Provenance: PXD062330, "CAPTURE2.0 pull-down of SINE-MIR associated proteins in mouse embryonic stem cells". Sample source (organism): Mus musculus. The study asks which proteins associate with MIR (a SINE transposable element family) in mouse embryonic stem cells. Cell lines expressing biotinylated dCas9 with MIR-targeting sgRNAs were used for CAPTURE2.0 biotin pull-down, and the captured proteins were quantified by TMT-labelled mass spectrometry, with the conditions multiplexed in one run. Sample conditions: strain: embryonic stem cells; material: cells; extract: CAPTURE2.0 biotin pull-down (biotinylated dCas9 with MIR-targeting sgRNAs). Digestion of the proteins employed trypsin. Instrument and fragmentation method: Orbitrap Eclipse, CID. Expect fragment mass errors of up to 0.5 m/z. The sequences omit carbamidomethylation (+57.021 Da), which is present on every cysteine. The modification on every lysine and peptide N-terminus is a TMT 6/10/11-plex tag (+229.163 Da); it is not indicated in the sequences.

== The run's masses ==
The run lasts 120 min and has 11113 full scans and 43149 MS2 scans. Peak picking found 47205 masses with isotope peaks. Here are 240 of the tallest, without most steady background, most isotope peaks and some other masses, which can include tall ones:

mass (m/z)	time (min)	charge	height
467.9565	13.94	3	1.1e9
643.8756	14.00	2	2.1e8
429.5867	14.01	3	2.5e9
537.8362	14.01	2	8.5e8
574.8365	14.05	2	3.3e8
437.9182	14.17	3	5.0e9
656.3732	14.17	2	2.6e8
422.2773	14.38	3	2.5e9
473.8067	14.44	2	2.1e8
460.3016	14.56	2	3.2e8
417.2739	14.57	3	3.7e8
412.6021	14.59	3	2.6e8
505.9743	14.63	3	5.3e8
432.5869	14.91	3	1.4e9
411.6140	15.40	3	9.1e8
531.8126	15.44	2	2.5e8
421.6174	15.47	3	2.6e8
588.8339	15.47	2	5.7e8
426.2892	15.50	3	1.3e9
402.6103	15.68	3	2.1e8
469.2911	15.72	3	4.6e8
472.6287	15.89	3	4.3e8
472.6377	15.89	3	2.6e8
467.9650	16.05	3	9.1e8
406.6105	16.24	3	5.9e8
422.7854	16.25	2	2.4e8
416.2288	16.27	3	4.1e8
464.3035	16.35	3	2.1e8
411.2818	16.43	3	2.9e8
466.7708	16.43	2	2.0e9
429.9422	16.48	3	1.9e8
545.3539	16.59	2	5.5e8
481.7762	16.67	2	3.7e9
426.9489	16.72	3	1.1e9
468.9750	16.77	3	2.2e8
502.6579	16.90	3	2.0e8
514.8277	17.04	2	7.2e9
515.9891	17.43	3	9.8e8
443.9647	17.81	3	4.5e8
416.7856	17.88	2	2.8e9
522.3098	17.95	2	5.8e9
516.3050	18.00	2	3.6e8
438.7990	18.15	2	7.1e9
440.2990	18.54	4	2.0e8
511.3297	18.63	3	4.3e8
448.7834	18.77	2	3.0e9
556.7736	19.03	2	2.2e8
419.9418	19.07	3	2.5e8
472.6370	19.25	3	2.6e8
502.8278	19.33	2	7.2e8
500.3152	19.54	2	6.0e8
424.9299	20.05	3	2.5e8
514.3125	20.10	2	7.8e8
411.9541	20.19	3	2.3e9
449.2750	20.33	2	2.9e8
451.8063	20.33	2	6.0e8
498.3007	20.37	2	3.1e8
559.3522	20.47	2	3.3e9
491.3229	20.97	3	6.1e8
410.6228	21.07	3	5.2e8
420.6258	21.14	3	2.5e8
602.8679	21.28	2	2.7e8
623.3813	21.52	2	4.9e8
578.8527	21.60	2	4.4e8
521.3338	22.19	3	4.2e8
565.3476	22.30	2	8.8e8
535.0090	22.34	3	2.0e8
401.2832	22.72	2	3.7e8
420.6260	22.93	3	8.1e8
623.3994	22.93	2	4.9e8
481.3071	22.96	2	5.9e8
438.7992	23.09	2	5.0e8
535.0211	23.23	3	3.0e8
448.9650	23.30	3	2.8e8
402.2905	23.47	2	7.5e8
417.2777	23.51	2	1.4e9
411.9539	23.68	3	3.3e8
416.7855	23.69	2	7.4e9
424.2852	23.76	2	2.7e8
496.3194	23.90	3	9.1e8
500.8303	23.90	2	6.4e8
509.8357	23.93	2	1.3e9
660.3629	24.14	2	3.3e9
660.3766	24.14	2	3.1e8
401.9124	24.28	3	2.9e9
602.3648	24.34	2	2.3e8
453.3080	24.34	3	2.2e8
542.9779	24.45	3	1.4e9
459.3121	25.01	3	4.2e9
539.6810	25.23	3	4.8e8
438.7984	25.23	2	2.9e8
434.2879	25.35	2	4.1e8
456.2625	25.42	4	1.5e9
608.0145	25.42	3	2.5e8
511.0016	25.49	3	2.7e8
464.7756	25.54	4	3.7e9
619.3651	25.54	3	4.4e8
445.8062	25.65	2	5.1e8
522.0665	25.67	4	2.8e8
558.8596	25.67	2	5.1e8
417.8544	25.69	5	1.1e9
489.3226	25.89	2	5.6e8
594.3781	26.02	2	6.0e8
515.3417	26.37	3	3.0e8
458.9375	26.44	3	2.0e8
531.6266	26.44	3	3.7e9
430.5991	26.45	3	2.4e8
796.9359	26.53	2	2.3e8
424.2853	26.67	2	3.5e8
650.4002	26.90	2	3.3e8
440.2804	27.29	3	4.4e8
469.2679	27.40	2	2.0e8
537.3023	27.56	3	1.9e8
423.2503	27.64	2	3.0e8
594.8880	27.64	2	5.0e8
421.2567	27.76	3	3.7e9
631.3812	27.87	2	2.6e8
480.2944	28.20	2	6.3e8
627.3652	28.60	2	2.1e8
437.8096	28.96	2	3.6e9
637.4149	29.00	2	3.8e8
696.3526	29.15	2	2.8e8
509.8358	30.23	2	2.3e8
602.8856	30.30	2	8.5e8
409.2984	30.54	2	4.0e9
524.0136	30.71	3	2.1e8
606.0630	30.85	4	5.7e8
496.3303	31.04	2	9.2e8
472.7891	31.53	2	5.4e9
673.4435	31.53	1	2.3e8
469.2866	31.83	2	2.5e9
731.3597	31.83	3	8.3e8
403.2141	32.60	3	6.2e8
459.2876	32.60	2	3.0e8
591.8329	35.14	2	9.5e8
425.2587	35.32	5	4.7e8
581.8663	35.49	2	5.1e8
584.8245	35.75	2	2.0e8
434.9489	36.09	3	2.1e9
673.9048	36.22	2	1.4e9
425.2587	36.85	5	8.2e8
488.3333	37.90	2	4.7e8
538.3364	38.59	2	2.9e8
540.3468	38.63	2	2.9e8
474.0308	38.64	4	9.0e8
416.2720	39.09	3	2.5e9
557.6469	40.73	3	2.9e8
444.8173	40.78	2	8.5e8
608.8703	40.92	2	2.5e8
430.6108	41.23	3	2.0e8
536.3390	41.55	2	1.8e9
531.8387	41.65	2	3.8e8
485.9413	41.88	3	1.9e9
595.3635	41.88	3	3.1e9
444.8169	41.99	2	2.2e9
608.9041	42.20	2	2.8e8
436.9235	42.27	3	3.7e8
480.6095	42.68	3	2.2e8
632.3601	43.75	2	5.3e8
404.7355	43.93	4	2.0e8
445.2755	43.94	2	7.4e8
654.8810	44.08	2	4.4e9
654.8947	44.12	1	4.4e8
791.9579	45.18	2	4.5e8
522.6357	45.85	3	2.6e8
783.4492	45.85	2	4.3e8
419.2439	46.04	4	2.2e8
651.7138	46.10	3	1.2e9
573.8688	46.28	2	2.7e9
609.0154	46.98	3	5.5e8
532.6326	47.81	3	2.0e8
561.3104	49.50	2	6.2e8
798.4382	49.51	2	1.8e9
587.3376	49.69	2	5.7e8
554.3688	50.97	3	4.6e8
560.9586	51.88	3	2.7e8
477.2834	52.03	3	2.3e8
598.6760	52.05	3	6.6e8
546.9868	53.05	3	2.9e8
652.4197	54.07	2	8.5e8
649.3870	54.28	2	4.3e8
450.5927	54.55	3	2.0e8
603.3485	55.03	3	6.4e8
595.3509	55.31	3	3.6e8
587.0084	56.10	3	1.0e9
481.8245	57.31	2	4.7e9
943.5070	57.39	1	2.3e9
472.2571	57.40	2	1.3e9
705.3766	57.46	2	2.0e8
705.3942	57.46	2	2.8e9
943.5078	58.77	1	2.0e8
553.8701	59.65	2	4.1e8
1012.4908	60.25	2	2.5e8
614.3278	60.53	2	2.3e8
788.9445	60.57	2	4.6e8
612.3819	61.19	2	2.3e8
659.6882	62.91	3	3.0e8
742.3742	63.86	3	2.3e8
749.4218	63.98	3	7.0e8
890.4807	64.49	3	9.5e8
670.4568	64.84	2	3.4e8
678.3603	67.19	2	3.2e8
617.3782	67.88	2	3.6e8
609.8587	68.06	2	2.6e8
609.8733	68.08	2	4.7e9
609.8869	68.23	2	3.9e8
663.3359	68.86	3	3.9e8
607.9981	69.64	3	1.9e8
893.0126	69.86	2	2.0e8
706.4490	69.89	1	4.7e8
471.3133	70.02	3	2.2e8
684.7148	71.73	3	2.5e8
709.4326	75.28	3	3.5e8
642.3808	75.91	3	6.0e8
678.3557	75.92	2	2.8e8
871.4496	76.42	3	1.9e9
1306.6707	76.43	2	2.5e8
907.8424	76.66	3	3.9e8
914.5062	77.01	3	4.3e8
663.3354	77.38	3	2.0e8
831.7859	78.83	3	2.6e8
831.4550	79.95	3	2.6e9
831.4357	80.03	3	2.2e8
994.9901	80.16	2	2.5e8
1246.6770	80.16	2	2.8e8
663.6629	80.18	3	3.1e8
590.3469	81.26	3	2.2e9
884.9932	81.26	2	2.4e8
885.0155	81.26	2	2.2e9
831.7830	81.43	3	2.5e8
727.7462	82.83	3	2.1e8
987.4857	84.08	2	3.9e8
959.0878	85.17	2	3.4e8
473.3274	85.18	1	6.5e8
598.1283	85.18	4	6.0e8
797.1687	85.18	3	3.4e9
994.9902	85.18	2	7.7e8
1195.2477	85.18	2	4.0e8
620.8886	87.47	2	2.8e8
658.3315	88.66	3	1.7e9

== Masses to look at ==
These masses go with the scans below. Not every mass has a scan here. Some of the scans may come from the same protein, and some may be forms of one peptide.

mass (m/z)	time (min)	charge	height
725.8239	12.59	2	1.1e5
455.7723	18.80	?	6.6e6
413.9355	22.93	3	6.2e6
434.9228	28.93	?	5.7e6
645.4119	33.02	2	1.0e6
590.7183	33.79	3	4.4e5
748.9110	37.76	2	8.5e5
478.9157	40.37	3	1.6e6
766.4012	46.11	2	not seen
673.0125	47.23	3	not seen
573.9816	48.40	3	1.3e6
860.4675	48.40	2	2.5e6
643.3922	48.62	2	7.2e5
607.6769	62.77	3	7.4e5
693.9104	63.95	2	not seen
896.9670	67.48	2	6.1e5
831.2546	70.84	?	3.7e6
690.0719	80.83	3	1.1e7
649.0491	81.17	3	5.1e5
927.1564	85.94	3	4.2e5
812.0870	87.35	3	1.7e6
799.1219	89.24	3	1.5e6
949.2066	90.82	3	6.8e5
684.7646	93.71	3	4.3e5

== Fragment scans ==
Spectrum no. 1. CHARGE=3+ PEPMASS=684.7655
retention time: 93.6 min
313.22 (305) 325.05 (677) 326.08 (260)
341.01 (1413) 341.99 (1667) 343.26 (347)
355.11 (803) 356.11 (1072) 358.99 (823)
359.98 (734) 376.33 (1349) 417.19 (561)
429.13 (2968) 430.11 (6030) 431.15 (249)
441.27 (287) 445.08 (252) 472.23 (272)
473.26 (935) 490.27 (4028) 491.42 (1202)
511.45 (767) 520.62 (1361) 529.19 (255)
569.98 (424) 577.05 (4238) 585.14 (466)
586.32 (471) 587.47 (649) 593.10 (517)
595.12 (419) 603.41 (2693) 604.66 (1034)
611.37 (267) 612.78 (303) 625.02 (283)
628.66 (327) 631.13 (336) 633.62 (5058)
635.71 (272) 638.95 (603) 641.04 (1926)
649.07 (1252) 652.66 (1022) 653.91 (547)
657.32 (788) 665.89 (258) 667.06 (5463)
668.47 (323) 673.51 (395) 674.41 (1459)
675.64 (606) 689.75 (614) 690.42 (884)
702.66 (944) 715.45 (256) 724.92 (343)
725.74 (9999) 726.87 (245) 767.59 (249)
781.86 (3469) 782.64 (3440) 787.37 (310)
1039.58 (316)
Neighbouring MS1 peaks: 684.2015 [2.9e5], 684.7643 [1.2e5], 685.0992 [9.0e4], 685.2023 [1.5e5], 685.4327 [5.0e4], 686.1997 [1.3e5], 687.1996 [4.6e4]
Ions assigned: 376.33 is y1, 490.27 is y2, 603.41 is y3, 674.41 is y4, 787.37 is y5, 343.26 is b1, 668.47 is b4, 767.59 is b5, 1039.58 is b8, 520.62 is b8++, 577.05 is b9++, 633.62 is b10++, 690.42 is b11++, 725.74 is b12++, 781.86 is b13++, 473.26 is y2-NH3, 491.42 is y2 isotope
Candidate sequences: {"LPDLVNSAILLALNK": 0.99}
Source protein: Nuclear pore complex protein Nup133 (Nup133, Q8R0G9)

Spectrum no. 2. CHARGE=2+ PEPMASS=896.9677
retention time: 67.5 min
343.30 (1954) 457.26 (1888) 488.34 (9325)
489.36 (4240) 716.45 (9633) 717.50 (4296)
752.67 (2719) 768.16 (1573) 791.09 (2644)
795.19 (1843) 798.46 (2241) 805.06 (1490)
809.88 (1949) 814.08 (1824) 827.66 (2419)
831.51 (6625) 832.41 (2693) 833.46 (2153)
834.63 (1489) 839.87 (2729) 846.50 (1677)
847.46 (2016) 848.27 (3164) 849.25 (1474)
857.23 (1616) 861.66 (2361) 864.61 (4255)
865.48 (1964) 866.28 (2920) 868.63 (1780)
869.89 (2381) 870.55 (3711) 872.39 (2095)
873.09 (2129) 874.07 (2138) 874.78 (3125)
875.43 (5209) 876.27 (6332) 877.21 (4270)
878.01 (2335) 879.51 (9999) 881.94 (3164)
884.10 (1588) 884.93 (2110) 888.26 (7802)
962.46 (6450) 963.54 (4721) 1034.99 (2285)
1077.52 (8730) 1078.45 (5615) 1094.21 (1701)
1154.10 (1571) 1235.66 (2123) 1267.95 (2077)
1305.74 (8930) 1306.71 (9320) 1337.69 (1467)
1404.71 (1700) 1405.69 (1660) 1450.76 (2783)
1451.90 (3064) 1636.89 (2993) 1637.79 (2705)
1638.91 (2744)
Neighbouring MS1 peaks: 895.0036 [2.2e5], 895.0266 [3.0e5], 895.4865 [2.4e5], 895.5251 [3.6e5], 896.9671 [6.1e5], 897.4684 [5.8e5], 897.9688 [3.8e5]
Ions assigned: 488.34 is y4, 831.51 is y7, 1077.52 is y9, 1235.66 is y11, 1450.76 is y13, 343.30 is b1, 457.26 is b2, 847.46 is b6, 962.46 is b7, 1305.74 is b10, 1404.71 is b11, 716.45 is y6 or b5, 888.26 is parent-H2O++, 832.41 is y7 isotope, 963.54 is b7 isotope, 1078.45 is y9 isotope, 1405.69 is b11 isotope, 1451.90 is y13 isotope
Candidate sequences: {"LNTGTMDDLDVLTR": 0.99}
Source protein: Kinesin-like protein KIF20B (Kif20b, Q80WE4)

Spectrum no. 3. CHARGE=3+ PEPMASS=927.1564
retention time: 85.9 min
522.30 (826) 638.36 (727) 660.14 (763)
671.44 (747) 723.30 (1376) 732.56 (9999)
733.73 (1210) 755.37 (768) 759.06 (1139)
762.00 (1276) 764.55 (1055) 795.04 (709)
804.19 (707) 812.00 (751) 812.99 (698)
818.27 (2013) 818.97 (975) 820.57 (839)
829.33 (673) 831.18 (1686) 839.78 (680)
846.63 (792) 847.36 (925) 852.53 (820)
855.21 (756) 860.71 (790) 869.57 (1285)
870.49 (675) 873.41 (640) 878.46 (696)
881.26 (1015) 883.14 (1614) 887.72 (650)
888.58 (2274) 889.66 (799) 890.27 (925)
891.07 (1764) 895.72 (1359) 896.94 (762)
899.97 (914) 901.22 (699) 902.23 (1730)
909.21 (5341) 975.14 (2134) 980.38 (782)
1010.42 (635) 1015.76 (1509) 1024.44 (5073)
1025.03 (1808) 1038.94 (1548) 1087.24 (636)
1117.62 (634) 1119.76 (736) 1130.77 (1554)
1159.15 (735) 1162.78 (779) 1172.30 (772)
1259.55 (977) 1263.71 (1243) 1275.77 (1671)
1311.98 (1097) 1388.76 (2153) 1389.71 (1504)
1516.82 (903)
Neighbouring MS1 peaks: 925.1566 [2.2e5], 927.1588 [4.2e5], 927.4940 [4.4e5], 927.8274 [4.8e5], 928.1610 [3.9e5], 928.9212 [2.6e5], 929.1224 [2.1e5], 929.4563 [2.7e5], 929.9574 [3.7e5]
Ions assigned: 522.30 is y4, 732.56 is y6, 888.58 is y8, 1119.76 is y10, 1263.71 is y12, 895.72 is y18++, 1038.94 is y21++, 1162.78 is b9, 1275.77 is b10, 1388.76 is b11, 723.30 is b12++, 1516.82 is b13, 759.06 is b13++, 831.18 is b15++, 975.14 is b18++, 1024.44 is b19++, 1087.24 is y22-H2O++, 902.23 is b16-H2O++, 1015.76 is b19-H2O++, 733.73 is y6 isotope, 889.66 is y8 isotope, 1389.71 is b11 isotope
Candidate sequences: {"IVFDTQGDGILGAGSCAGVPILFSR": 0.90}
Source protein: Nuclear pore complex protein Nup133 (Nup133, Q8R0G9)

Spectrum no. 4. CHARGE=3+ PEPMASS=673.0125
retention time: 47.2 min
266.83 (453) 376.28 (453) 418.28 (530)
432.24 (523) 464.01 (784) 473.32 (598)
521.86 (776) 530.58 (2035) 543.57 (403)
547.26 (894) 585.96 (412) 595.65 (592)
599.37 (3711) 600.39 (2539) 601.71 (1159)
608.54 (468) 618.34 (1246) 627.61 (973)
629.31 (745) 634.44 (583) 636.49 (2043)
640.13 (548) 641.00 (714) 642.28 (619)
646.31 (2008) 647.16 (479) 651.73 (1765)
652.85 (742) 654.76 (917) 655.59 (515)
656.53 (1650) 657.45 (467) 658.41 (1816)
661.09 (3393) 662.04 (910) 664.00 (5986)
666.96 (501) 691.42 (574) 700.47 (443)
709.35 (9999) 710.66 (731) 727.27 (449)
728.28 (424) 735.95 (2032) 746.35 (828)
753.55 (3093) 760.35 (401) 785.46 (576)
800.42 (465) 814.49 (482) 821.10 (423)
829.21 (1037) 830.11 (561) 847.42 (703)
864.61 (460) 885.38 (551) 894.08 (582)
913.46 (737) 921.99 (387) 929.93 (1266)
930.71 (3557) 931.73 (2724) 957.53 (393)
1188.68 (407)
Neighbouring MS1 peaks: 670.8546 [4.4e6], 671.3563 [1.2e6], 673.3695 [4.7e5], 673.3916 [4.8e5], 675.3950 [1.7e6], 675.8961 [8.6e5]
Ions assigned: 418.28 is y3, 547.26 is y4, 618.34 is y5, 746.35 is y6, 847.42 is y7, 656.53 is b4, 785.46 is b5, 521.86 is b7++, 585.96 is b8++, 636.49 is b9++, 700.47 is b10++, 735.95 is b11++, 800.42 is b12++, 864.61 is b13++, 921.99 is b14++, 627.61 is b9-H2O++, 657.45 is b4 isotope
Candidate sequences: {"LTLVEQEQTQAEQDR": 0.90}
Source protein: Kinesin-like protein KIF20B (Kif20b, Q80WE4)

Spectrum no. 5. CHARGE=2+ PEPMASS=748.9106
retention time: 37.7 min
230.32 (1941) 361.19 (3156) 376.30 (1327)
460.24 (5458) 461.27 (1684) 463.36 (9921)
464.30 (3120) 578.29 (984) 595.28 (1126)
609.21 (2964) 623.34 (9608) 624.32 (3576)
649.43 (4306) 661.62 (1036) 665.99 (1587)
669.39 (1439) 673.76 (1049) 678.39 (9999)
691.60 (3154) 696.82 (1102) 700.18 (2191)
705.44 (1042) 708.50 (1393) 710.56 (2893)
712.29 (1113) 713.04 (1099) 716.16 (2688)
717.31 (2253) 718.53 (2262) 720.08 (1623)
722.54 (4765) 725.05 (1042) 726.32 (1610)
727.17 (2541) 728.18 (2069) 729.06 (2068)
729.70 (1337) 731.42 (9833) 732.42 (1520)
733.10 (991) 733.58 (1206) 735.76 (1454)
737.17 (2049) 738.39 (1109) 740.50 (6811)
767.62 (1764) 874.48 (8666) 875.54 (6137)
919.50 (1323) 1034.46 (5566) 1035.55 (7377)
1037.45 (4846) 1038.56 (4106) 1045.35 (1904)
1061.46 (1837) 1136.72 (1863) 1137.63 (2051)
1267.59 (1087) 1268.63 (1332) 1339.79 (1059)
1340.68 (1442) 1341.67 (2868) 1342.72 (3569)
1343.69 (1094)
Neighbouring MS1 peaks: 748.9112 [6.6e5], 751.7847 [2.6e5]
Ions assigned: 376.30 is y1, 463.36 is y2, 578.29 is y3, 649.43 is y4, 874.48 is y6, 1037.45 is y7, 1136.72 is y8, 361.19 is b1, 460.24 is b2, 623.34 is b3, 919.50 is b6, 1034.46 is b7, 595.28 is a3, 461.27 is b2 isotope, 464.30 is y2 isotope, 624.32 is b3 isotope, 875.54 is y6 isotope
Candidate sequences: {"MVYPQADSK": 0.99}
Source protein: Nuclear pore complex protein Nup133 (Nup133, Q8R0G9)

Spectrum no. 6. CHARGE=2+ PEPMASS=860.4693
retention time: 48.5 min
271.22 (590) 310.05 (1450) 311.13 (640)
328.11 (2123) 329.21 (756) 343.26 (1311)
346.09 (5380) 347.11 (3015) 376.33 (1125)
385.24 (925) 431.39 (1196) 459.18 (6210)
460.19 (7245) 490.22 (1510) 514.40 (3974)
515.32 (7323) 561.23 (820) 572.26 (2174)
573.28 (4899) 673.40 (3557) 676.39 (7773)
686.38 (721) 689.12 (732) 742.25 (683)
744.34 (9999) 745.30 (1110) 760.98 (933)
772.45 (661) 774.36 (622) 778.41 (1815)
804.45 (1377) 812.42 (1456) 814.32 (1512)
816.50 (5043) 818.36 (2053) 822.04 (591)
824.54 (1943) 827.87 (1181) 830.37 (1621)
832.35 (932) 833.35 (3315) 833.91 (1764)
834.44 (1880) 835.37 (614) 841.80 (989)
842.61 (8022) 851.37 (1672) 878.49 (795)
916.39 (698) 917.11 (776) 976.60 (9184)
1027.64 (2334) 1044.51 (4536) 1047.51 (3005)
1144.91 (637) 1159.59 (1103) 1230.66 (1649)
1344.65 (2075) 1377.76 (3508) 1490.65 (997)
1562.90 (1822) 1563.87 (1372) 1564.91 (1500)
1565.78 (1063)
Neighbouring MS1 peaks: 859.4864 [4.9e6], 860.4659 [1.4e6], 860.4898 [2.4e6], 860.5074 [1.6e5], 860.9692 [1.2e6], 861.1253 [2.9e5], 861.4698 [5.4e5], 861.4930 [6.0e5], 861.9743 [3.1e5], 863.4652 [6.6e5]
Ions assigned: 376.33 is y1, 673.40 is y4, 744.34 is y5, 916.39 is y7, 459.18 is y7++, 1044.51 is y8, 1159.59 is y9, 1230.66 is y10, 1377.76 is y11, 343.26 is b1, 490.22 is b2, 561.23 is b3, 676.39 is b4, 804.45 is b5, 976.60 is b7, 1047.51 is b8, 1344.65 is b11, 851.37 is parent-H2O++, 745.30 is y5 isotope
Candidate sequences: {"LFADQGDAPAEK": 0.99}
Source protein: Scm polycomb group protein like 2 (Scml2, B1AVB3)

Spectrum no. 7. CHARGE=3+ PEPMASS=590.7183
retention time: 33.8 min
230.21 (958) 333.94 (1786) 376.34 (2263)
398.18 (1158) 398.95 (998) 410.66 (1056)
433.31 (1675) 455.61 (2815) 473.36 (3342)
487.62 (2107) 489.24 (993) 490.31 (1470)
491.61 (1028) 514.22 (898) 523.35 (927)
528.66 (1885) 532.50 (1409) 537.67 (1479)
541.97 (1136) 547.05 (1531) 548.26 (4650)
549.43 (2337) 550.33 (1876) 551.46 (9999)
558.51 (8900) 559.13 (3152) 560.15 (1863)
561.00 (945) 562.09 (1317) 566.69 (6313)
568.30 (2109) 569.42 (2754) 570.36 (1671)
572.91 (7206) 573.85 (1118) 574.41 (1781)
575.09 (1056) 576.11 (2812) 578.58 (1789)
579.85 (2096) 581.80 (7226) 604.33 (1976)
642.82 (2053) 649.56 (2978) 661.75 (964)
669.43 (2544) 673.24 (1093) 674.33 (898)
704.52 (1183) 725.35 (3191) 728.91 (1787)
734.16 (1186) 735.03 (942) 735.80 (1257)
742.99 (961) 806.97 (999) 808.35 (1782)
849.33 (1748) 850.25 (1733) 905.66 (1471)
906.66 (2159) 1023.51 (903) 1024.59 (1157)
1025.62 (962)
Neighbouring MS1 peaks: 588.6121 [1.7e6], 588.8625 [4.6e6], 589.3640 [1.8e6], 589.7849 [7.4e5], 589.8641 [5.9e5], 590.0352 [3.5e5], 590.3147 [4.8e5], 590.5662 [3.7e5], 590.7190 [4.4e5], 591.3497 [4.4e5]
Ions assigned: 376.34 is y1, 473.36 is y2, 669.43 is y4, 541.97 is y8++, 487.62 is b5++, 551.46 is b6++, 649.56 is b8++
Candidate sequences: {"KTSVVQPVPK": 0.55}
Source protein: Scm polycomb group protein like 2 (Scml2, B1AVB3), if the peptide is right

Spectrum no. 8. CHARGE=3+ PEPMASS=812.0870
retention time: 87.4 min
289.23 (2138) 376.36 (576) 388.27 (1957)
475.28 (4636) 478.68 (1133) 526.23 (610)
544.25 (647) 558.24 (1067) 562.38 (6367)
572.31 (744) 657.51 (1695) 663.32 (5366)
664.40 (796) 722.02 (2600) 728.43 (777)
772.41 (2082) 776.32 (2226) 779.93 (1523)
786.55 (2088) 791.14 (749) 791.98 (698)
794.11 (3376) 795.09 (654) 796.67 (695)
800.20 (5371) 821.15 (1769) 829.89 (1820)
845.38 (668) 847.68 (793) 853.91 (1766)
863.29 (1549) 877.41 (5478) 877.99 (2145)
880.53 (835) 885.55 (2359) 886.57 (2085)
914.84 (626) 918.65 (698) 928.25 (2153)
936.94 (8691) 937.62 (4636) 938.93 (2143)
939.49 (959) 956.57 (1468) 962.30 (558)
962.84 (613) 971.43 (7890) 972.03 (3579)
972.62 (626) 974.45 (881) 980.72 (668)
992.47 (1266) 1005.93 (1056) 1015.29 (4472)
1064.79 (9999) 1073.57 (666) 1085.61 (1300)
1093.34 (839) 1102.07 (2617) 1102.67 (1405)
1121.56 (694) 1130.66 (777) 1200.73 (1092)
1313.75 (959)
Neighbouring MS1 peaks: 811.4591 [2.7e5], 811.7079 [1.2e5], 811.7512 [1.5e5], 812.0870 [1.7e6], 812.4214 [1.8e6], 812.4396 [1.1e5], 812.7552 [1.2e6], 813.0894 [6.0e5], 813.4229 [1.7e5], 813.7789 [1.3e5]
Ions assigned: 289.23 is y3, 388.27 is y4, 475.28 is y5, 562.38 is y6, 663.32 is y7, 776.32 is y8, 992.47 is y10, 1121.56 is y11, 572.31 is b3, 772.41 is b5, 885.55 is b6, 956.57 is b7, 1085.61 is b8, 1200.73 is b9, 1313.75 is b10, 657.51 is b10++, 722.02 is b11++, 786.55 is b12++, 829.89 is b13++, 936.94 is b15++, 980.72 is b16++, 1073.57 is b18++, 1102.07 is b19++, 1130.66 is b20++, 845.38 is y9-H2O, 939.49 is b7-NH3, 821.15 is b13-H2O++, 877.41 is b14-H2O++, 928.25 is b15-H2O++, 971.43 is b16-H2O++, 1015.29 is b17-H2O++, 1064.79 is b18-H2O++, 1093.34 is b19-H2O++, 664.40 is y7 isotope
Candidate sequences: {"ENVSLLAEDLEESLTSSVGGR": 0.99}
Source protein: Nuclear pore complex protein Nup133 (Nup133, Q8R0G9)

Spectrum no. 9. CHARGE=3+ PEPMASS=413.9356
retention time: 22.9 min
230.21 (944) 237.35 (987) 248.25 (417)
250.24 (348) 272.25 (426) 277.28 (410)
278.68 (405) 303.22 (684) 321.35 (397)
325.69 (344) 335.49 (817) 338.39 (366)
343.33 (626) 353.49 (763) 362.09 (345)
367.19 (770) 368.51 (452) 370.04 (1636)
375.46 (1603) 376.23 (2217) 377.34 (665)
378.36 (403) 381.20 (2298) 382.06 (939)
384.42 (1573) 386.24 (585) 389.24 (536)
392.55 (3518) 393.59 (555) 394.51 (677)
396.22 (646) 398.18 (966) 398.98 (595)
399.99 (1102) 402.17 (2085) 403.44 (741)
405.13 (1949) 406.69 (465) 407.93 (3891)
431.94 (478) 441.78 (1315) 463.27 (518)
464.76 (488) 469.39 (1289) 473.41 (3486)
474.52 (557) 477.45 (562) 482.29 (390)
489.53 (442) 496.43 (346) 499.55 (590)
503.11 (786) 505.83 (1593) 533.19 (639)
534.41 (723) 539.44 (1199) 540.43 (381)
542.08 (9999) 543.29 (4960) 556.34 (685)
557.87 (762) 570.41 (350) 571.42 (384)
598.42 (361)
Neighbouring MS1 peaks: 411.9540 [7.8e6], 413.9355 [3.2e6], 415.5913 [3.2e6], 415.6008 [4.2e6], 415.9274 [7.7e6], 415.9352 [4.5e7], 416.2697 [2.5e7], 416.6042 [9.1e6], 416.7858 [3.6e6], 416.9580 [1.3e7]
Ions assigned: 376.23 is y1, 473.41 is y2, 237.35 is y2++, 556.34 is b3, 384.42 is b5++, 539.44 is b3-NH3, 375.46 is b5-H2O++, 407.93 is parent-H2O+++, 377.34 is y1 isotope, 474.52 is y2 isotope, 540.43 is b3-NH3 isotope
Candidate sequences: {"LRGPNPK": 0.85}
Source protein: Nucleolar transcription factor 1 (Ubtf, P25976)

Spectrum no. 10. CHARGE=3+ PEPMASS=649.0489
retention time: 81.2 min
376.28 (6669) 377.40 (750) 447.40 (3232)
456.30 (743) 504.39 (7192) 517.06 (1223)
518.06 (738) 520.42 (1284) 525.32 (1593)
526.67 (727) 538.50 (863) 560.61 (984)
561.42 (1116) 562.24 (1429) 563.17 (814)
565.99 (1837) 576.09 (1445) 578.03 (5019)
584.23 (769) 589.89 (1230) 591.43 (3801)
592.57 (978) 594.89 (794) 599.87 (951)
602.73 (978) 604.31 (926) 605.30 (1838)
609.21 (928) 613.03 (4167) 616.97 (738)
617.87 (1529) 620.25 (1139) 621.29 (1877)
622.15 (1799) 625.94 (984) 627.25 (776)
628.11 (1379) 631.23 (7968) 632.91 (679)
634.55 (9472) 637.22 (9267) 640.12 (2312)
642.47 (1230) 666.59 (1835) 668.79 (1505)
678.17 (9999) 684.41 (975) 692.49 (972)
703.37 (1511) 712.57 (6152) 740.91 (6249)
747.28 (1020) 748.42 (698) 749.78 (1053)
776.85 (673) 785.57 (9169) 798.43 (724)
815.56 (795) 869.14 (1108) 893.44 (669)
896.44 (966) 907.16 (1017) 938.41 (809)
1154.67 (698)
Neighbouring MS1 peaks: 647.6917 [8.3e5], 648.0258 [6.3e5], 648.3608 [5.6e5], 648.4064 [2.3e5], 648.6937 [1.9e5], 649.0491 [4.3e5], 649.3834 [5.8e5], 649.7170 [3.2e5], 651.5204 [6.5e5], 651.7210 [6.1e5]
Ions assigned: 376.28 is y1, 447.40 is y2, 504.39 is y3, 591.43 is y4, 631.23 is y10++, 684.41 is b4, 798.43 is b5, 456.30 is b6++, 520.42 is b7++, 1154.67 is b8, 578.03 is b8++, 634.55 is b9++, 678.17 is b10++, 785.57 is b13++, 712.57 is b11-H2O++, 740.91 is b12-H2O++, 377.40 is y1 isotope, 592.57 is y4 isotope
Candidate sequences: {"IDLLNLQDLSSGAK": 0.99}
Source protein: Kinesin-like protein KIF20B (Kif20b, Q80WE4)

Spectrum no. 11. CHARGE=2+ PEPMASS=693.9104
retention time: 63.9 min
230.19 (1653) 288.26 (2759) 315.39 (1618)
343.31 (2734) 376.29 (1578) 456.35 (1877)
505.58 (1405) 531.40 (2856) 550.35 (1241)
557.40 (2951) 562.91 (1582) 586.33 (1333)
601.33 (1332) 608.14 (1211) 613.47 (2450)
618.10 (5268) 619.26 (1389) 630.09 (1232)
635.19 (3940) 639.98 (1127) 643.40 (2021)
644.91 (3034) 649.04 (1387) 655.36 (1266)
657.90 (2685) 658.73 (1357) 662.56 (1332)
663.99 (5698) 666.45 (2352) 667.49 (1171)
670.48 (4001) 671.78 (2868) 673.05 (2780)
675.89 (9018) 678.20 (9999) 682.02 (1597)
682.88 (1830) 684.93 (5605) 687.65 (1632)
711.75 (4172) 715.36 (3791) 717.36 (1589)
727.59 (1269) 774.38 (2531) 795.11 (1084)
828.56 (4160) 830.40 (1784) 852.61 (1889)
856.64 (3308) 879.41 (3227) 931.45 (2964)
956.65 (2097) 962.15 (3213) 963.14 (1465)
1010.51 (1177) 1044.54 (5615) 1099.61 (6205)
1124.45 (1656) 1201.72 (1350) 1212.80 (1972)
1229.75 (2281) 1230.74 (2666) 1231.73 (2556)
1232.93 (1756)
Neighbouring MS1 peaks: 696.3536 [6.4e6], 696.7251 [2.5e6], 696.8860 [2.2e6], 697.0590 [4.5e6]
Ions assigned: 288.26 is y2, 531.40 is y4, 717.36 is y6, 830.40 is y7, 931.45 is y8, 1044.54 is y9, 343.31 is b1, 456.35 is b2, 557.40 is b3, 670.48 is b4, 727.59 is b5, 856.64 is b6, 1099.61 is b8, 1212.80 is b9, 315.39 is a1, 684.93 is parent-H2O++
Candidate sequences: {"LLTIGENELR": 0.99}
Source protein: Kinesin-like protein KIF20B (Kif20b, Q80WE4)

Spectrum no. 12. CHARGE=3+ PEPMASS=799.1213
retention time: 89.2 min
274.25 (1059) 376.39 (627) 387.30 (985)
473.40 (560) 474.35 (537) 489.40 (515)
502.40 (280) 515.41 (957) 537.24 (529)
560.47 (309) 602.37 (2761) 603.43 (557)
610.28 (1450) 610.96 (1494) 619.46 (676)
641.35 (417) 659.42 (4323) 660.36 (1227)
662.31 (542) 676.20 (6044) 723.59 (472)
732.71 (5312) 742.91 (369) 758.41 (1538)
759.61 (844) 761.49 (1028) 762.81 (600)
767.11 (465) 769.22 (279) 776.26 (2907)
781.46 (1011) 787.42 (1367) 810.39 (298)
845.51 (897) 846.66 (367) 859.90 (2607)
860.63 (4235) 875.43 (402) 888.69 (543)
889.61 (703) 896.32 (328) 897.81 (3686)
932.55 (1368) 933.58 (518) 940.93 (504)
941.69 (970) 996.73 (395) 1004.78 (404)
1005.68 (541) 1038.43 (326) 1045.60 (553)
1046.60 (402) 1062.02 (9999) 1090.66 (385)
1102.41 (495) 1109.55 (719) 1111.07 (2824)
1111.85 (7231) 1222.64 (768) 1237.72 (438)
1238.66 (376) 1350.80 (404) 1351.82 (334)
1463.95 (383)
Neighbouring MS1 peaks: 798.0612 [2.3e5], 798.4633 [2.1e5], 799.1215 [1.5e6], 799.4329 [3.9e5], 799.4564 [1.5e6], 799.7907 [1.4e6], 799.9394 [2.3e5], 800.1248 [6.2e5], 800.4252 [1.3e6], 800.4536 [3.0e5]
Ions assigned: 274.25 is y2, 387.30 is y3, 515.41 is y4, 602.37 is y5, 659.42 is y6, 758.41 is y7, 845.51 is y8, 932.55 is y9, 1045.60 is y10, 662.31 is b4, 761.49 is b5, 889.61 is b6, 1090.66 is b9, 1237.72 is b10, 619.46 is b10++, 1350.80 is b11, 676.20 is b11++, 1463.95 is b12, 732.71 is b12++, 776.26 is b13++, 897.81 is b16++, 1062.02 is b19++, 1111.07 is b20++, 641.35 is y6-H2O, 610.28 is b10-H2O++, 723.59 is b12-H2O++, 767.11 is b13-H2O++, 859.90 is b15-H2O++, 888.69 is b16-H2O++, 603.43 is y5 isotope, 660.36 is y6 isotope, 846.66 is y8 isotope, 933.58 is y9 isotope, 1046.60 is y10 isotope, 1238.66 is b10 isotope, 1351.82 is b11 isotope
Candidate sequences: {"FLTAVQGGSFILSSVGSQLVR": 0.99}
Source protein: Nuclear pore complex protein Nup133 (Nup133, Q8R0G9)

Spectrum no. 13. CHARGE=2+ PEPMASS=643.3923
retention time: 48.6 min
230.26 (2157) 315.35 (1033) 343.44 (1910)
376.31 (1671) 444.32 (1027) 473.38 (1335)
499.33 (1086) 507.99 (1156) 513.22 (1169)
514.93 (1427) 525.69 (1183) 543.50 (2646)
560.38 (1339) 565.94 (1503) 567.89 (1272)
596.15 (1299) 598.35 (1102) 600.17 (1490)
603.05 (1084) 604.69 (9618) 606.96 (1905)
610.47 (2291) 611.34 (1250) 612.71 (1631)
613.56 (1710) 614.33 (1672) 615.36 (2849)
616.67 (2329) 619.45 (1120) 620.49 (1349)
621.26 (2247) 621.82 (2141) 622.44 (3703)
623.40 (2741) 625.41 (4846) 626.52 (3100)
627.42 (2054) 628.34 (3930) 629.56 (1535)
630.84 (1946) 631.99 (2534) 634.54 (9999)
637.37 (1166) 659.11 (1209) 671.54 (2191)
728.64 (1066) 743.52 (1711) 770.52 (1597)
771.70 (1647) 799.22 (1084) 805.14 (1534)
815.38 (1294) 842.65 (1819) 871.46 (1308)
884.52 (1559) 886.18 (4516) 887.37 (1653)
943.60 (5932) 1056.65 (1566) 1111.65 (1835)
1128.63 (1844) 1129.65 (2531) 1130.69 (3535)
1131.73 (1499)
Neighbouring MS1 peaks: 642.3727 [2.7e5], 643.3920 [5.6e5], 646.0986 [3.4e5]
Ions assigned: 615.36 is y5, 743.52 is y6, 842.65 is y7, 943.60 is y8, 343.44 is b1, 444.32 is b2, 543.50 is b3, 671.54 is b4, 770.52 is b5, 499.33 is y4-NH3, 315.35 is a1, 634.54 is parent-H2O++
Candidate sequences: {"LTVQVNLNR": 0.99}
Source protein: General transcription factor 3C polypeptide 4 (Gtf3c4, Q8BMQ2)

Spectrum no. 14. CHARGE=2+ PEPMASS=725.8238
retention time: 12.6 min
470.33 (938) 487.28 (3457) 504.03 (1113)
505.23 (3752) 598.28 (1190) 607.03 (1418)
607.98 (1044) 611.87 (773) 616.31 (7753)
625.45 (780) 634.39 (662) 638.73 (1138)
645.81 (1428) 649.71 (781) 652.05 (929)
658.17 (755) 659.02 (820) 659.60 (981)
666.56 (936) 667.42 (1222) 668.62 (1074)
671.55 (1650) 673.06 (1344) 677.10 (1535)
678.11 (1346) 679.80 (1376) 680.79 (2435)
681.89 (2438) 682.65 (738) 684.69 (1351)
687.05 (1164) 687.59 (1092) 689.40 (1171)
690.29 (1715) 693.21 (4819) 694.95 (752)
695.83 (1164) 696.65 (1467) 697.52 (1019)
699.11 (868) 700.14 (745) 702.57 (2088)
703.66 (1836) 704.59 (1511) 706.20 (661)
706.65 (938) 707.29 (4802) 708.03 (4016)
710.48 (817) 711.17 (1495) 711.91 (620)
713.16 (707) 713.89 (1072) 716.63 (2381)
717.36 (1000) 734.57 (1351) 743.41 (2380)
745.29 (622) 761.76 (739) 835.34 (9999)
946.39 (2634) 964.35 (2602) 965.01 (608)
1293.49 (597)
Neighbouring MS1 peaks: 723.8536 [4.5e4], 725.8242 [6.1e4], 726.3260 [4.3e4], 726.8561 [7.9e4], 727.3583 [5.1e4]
Ions assigned: 487.28 is y4, 616.31 is y5, 505.23 is b2, 835.34 is b5, 964.35 is b6, 598.28 is y5-H2O, 946.39 is y8 or b6-H2O
Candidate sequences: {"CDSQDEPTNR": 0.90}
Source protein: Kinesin-like protein KIF20B (Kif20b, Q80WE4)

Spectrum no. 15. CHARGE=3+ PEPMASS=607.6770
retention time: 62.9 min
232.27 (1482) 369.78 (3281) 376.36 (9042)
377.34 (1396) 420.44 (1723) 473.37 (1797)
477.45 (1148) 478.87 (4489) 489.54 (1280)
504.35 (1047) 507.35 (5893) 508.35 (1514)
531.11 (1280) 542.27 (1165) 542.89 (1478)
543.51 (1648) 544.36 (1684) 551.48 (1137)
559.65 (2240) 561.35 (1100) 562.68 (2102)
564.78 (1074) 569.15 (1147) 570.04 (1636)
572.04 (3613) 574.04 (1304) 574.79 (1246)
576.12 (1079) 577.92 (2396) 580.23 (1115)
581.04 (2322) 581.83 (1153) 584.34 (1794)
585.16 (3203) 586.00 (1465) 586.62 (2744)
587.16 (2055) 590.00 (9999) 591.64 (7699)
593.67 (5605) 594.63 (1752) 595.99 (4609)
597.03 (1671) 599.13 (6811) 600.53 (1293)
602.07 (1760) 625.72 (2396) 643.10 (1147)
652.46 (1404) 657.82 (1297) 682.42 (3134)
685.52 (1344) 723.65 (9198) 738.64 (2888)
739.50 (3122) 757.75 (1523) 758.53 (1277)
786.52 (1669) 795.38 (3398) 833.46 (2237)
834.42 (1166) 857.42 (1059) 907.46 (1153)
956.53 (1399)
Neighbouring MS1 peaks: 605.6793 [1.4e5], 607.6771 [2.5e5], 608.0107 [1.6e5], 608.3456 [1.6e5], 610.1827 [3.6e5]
Ions assigned: 376.36 is y1, 507.35 is y2, 569.15 is y8++, 473.37 is b2, 685.52 is b4, 786.52 is b5, 956.53 is b7, 478.87 is b7++, 543.51 is b8++, 593.67 is b9++, 723.65 is b11++, 585.16 is b9-H2O++, 602.07 is parent-H2O+++, 377.34 is y1 isotope, 508.35 is y2 isotope
Candidate sequences: {"DQLVTAVETQMK": 0.99}
Source protein: Kinesin-like protein KIF20B (Kif20b, Q80WE4)

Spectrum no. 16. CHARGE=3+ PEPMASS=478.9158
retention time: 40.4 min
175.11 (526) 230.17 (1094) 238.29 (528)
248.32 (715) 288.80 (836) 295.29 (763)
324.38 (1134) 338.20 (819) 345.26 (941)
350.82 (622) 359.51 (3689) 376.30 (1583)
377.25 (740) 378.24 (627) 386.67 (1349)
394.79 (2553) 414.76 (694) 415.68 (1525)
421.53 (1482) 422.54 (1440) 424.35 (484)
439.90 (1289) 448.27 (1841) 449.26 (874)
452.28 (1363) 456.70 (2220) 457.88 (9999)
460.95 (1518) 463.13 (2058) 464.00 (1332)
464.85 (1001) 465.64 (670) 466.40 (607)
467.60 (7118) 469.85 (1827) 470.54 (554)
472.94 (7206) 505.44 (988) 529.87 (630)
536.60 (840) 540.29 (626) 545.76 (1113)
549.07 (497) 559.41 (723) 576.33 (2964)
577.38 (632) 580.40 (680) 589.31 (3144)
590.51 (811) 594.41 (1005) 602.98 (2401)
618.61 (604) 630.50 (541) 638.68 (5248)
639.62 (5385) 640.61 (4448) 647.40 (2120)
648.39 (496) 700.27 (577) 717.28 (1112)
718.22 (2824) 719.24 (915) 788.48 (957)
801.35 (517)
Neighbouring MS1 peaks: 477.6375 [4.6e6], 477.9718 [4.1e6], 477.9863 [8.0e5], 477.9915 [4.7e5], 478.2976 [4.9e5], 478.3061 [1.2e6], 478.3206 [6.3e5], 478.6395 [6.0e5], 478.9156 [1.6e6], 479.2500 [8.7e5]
Ions assigned: 175.11 is y1, 338.20 is y2, 238.29 is y3++, 576.33 is y4, 288.80 is y4++, 647.40 is y5, 324.38 is y5++, 718.22 is y6, 359.51 is y6++, 545.76 is y9++, 345.26 is b1, 589.31 is b3, 717.28 is b4, 788.48 is b5, 394.79 is b5++, 448.27 is a2, 472.94 is parent-H2O+++, 577.38 is y4 isotope, 590.51 is b3 isotope, 648.39 is y5 isotope, 719.24 is y6 isotope
Candidate sequences: {"DMLQAATHYR": 0.99}
Source protein: Nuclear pore complex protein Nup133 (Nup133, Q8R0G9)

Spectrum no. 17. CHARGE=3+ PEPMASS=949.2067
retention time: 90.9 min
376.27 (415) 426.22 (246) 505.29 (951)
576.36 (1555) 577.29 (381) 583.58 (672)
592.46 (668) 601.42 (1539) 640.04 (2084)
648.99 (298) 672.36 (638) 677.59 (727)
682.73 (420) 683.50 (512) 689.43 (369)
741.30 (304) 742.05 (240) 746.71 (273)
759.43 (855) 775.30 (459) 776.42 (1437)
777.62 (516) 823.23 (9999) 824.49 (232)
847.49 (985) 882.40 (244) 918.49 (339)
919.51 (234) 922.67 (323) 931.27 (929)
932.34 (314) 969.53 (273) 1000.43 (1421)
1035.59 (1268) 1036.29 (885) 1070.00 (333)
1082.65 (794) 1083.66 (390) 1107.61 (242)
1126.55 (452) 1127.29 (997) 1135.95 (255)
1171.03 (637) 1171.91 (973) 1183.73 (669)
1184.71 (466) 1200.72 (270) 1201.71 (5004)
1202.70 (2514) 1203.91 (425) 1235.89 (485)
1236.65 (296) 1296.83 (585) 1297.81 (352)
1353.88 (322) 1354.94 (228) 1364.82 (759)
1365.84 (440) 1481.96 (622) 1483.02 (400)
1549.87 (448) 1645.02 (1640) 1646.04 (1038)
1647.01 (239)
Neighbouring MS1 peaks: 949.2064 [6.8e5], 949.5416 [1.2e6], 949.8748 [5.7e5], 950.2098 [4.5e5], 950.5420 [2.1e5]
Ions assigned: 376.27 is y1, 505.29 is y2, 576.36 is y3, 689.43 is y4, 776.42 is y5, 847.49 is y6, 918.49 is y7, 1201.71 is y9, 601.42 is y9++, 1364.82 is y10, 1549.87 is y12, 775.30 is y12++, 882.40 is y14++, 1200.72 is y20++, 759.43 is b5, 969.53 is b7, 1082.65 is b8, 1183.73 is b9, 1296.83 is b10, 1353.88 is b11, 677.59 is b11++, 1481.96 is b12, 1645.02 is b13, 823.23 is b13++, 1000.43 is b16++, 1235.89 is b21++, 577.29 is y3 isotope, 777.62 is y5 isotope, 919.51 is y7 isotope, 1083.66 is b8 isotope, 1202.70 is y9 isotope, 1297.81 is b10 isotope, 1354.94 is b11 isotope, 1365.84 is y10 isotope, 1483.02 is b12 isotope, 1646.04 is b13 isotope
Candidate sequences: {"SELLSPLLTLGQYPWAASLAEK": 0.99}
Source protein: Nuclear pore complex protein Nup133 (Nup133, Q8R0G9)

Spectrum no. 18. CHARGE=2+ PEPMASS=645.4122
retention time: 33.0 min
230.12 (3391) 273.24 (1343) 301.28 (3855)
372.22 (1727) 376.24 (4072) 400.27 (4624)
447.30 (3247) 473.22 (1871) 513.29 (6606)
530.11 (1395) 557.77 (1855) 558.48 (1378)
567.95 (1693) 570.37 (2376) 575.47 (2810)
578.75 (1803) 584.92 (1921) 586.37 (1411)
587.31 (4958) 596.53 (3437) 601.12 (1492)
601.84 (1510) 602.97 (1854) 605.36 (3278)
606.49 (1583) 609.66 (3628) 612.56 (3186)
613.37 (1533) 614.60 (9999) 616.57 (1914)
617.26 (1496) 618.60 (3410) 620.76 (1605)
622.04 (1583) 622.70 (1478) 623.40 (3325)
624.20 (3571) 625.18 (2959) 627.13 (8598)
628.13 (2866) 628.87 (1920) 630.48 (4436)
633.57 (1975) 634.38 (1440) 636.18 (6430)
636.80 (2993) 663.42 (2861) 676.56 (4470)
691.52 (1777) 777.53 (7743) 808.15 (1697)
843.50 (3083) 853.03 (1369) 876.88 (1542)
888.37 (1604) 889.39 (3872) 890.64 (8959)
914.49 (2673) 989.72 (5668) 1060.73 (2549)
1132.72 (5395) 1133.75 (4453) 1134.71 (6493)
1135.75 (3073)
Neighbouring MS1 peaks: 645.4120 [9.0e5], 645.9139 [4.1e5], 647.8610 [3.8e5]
Ions assigned: 376.24 is y1, 447.30 is y2, 575.47 is y3, 676.56 is y4, 777.53 is y5, 890.64 is y6, 989.72 is y7, 301.28 is b1, 400.27 is b2, 513.29 is b3, 614.60 is b4, 843.50 is b6, 914.49 is b7, 558.48 is y3-NH3, 273.24 is a1, 372.22 is a2, 636.18 is parent-H2O++
Candidate sequences: {"AVLTTQAK": 0.99}
Source protein: Kinesin-like protein KIF20B (Kif20b, Q80WE4)

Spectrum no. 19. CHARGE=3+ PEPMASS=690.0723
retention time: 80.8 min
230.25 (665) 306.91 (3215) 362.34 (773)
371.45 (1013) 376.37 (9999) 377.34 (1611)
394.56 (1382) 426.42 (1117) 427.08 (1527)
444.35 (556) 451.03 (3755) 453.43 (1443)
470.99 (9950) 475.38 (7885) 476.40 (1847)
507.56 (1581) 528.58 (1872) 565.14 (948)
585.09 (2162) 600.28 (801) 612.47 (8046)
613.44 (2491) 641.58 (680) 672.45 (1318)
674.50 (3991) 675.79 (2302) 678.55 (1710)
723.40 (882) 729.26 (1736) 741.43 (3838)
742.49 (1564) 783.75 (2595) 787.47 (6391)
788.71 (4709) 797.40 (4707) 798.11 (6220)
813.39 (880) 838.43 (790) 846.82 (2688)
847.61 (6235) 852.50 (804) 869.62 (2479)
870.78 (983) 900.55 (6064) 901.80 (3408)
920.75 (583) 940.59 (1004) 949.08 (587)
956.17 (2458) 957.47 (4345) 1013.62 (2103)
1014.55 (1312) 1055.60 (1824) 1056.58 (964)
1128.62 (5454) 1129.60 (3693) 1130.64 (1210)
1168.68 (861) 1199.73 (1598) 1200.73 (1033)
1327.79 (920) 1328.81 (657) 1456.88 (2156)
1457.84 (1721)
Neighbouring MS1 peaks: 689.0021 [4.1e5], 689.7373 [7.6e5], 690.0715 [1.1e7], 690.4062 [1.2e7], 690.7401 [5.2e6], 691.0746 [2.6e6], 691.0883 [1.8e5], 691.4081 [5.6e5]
Ions assigned: 376.37 is y1, 475.38 is y2, 612.47 is y3, 306.91 is y3++, 741.43 is y4, 371.45 is y4++, 940.59 is y6, 470.99 is y6++, 1055.60 is y7, 528.58 is y7++, 1168.68 is y8, 585.09 is y8++, 641.58 is y9++, 813.39 is y12++, 444.35 is b2, 674.50 is b4, 787.47 is b5, 900.55 is b6, 451.03 is b6++, 1013.62 is b7, 507.56 is b7++, 1128.62 is b8, 565.14 is b8++, 1199.73 is b9, 600.28 is b9++, 1327.79 is b10, 1456.88 is b11, 729.26 is b11++, 797.40 is b12++, 846.82 is b13++, 723.40 is y4-H2O, 362.34 is y4-H2O++, 852.50 is y5-NH3, 426.42 is b2-H2O or y5-H2O++, 869.62 is y5 or y13++, 377.34 is y1 isotope, 476.40 is y2 isotope, 613.44 is y3 isotope, 742.49 is y4 isotope, 1014.55 is b7 isotope, 1056.58 is y7 isotope, 1129.60 is b8 isotope, 1200.73 is b9 isotope, 1328.81 is b10 isotope, 1457.84 is b11 isotope
Candidate sequences: {"TLTELILDAQEHVK": 0.99}
Source protein: Nucleolar transcription factor 1 (Ubtf, P25976)

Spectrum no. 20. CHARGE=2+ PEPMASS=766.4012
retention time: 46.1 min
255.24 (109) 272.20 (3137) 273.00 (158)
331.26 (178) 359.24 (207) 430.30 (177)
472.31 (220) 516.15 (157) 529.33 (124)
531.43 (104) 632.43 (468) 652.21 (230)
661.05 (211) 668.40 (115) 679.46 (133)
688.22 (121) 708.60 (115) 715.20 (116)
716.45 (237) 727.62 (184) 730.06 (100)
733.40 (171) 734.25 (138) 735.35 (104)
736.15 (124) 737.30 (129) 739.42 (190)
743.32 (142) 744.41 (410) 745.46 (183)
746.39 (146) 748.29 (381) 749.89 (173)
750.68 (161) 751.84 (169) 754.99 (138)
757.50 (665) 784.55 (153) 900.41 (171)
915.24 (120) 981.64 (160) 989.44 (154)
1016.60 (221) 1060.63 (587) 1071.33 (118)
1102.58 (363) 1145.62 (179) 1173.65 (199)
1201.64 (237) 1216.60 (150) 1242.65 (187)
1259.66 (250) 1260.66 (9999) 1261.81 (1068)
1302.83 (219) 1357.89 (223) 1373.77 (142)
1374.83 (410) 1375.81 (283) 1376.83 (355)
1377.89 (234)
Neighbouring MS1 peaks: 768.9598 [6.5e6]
Ions assigned: 272.20 is y2, 1102.58 is y9, 1201.64 is y10, 632.43 is b4, 1016.60 is b7, 1260.66 is b9, 1357.89 is b10, 757.50 is parent-H2O++, 1261.81 is b9 isotope
Candidate sequences: {"TVTTPWTEDPR": 0.99}
Source protein: Scm polycomb group protein like 2 (Scml2, B1AVB3)

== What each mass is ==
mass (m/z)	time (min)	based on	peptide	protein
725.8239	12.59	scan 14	CDSQDEPTNR	Kif20b
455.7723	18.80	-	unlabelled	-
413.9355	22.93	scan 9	LRGPNPK	Ubtf
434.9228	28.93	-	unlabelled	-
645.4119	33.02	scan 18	AVLTTQAK	Kif20b
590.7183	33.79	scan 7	KTSVVQPVPK (uncertain)	Scml2, if the peptide is right
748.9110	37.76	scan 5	MVYPQADSK	Nup133
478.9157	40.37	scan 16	DMLQAATHYR	Nup133
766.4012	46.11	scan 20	TVTTPWTEDPR	Scml2
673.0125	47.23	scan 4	LTLVEQEQTQAEQDR	Kif20b
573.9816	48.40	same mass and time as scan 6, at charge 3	LFADQGDAPAEK	Scml2
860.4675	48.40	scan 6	LFADQGDAPAEK	Scml2
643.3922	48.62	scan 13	LTVQVNLNR	Gtf3c4
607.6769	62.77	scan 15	DQLVTAVETQMK	Kif20b
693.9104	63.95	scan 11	LLTIGENELR	Kif20b
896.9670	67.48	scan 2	LNTGTMDDLDVLTR	Kif20b
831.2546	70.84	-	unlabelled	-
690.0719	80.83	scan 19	TLTELILDAQEHVK	Ubtf
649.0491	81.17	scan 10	IDLLNLQDLSSGAK	Kif20b
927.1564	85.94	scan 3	IVFDTQGDGILGAGSCAGVPILFSR	Nup133
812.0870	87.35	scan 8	ENVSLLAEDLEESLTSSVGGR	Nup133
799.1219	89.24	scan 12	FLTAVQGGSFILSSVGSQLVR	Nup133
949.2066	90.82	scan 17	SELLSPLLTLGQYPWAASLAEK	Nup133
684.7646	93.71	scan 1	LPDLVNSAILLALNK	Nup133

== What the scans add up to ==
- Scans 1, 3, 5, 8, 12, 16 and 17: 7 peptides of Nuclear pore complex protein Nup133 (Nup133, Q8R0G9). These scans cover residues 210-230, 441-465, 476-496, 659-673, 733-742, 787-795 and 843-864 of its 1155 residues.
- Scans 2, 4, 10, 11, 14, 15 and 18: 7 peptides of Kinesin-like protein KIF20B (Kif20b, Q80WE4). These scans cover residues 647-656, 843-852, 957-970, 1332-1346, 1380-1393, 1421-1428 and 1477-1488 of its 1774 residues.
- Scans 6 and 20: 2 peptides of Scm polycomb group protein like 2 (Scml2, B1AVB3). These scans cover residues 362-384 of its 969 residues. Scan 7 may belong here too.
- Scans 9 and 19: 2 peptides of Nucleolar transcription factor 1 (Ubtf, P25976). These scans cover residues 84-97 and 659-665 of its 765 residues.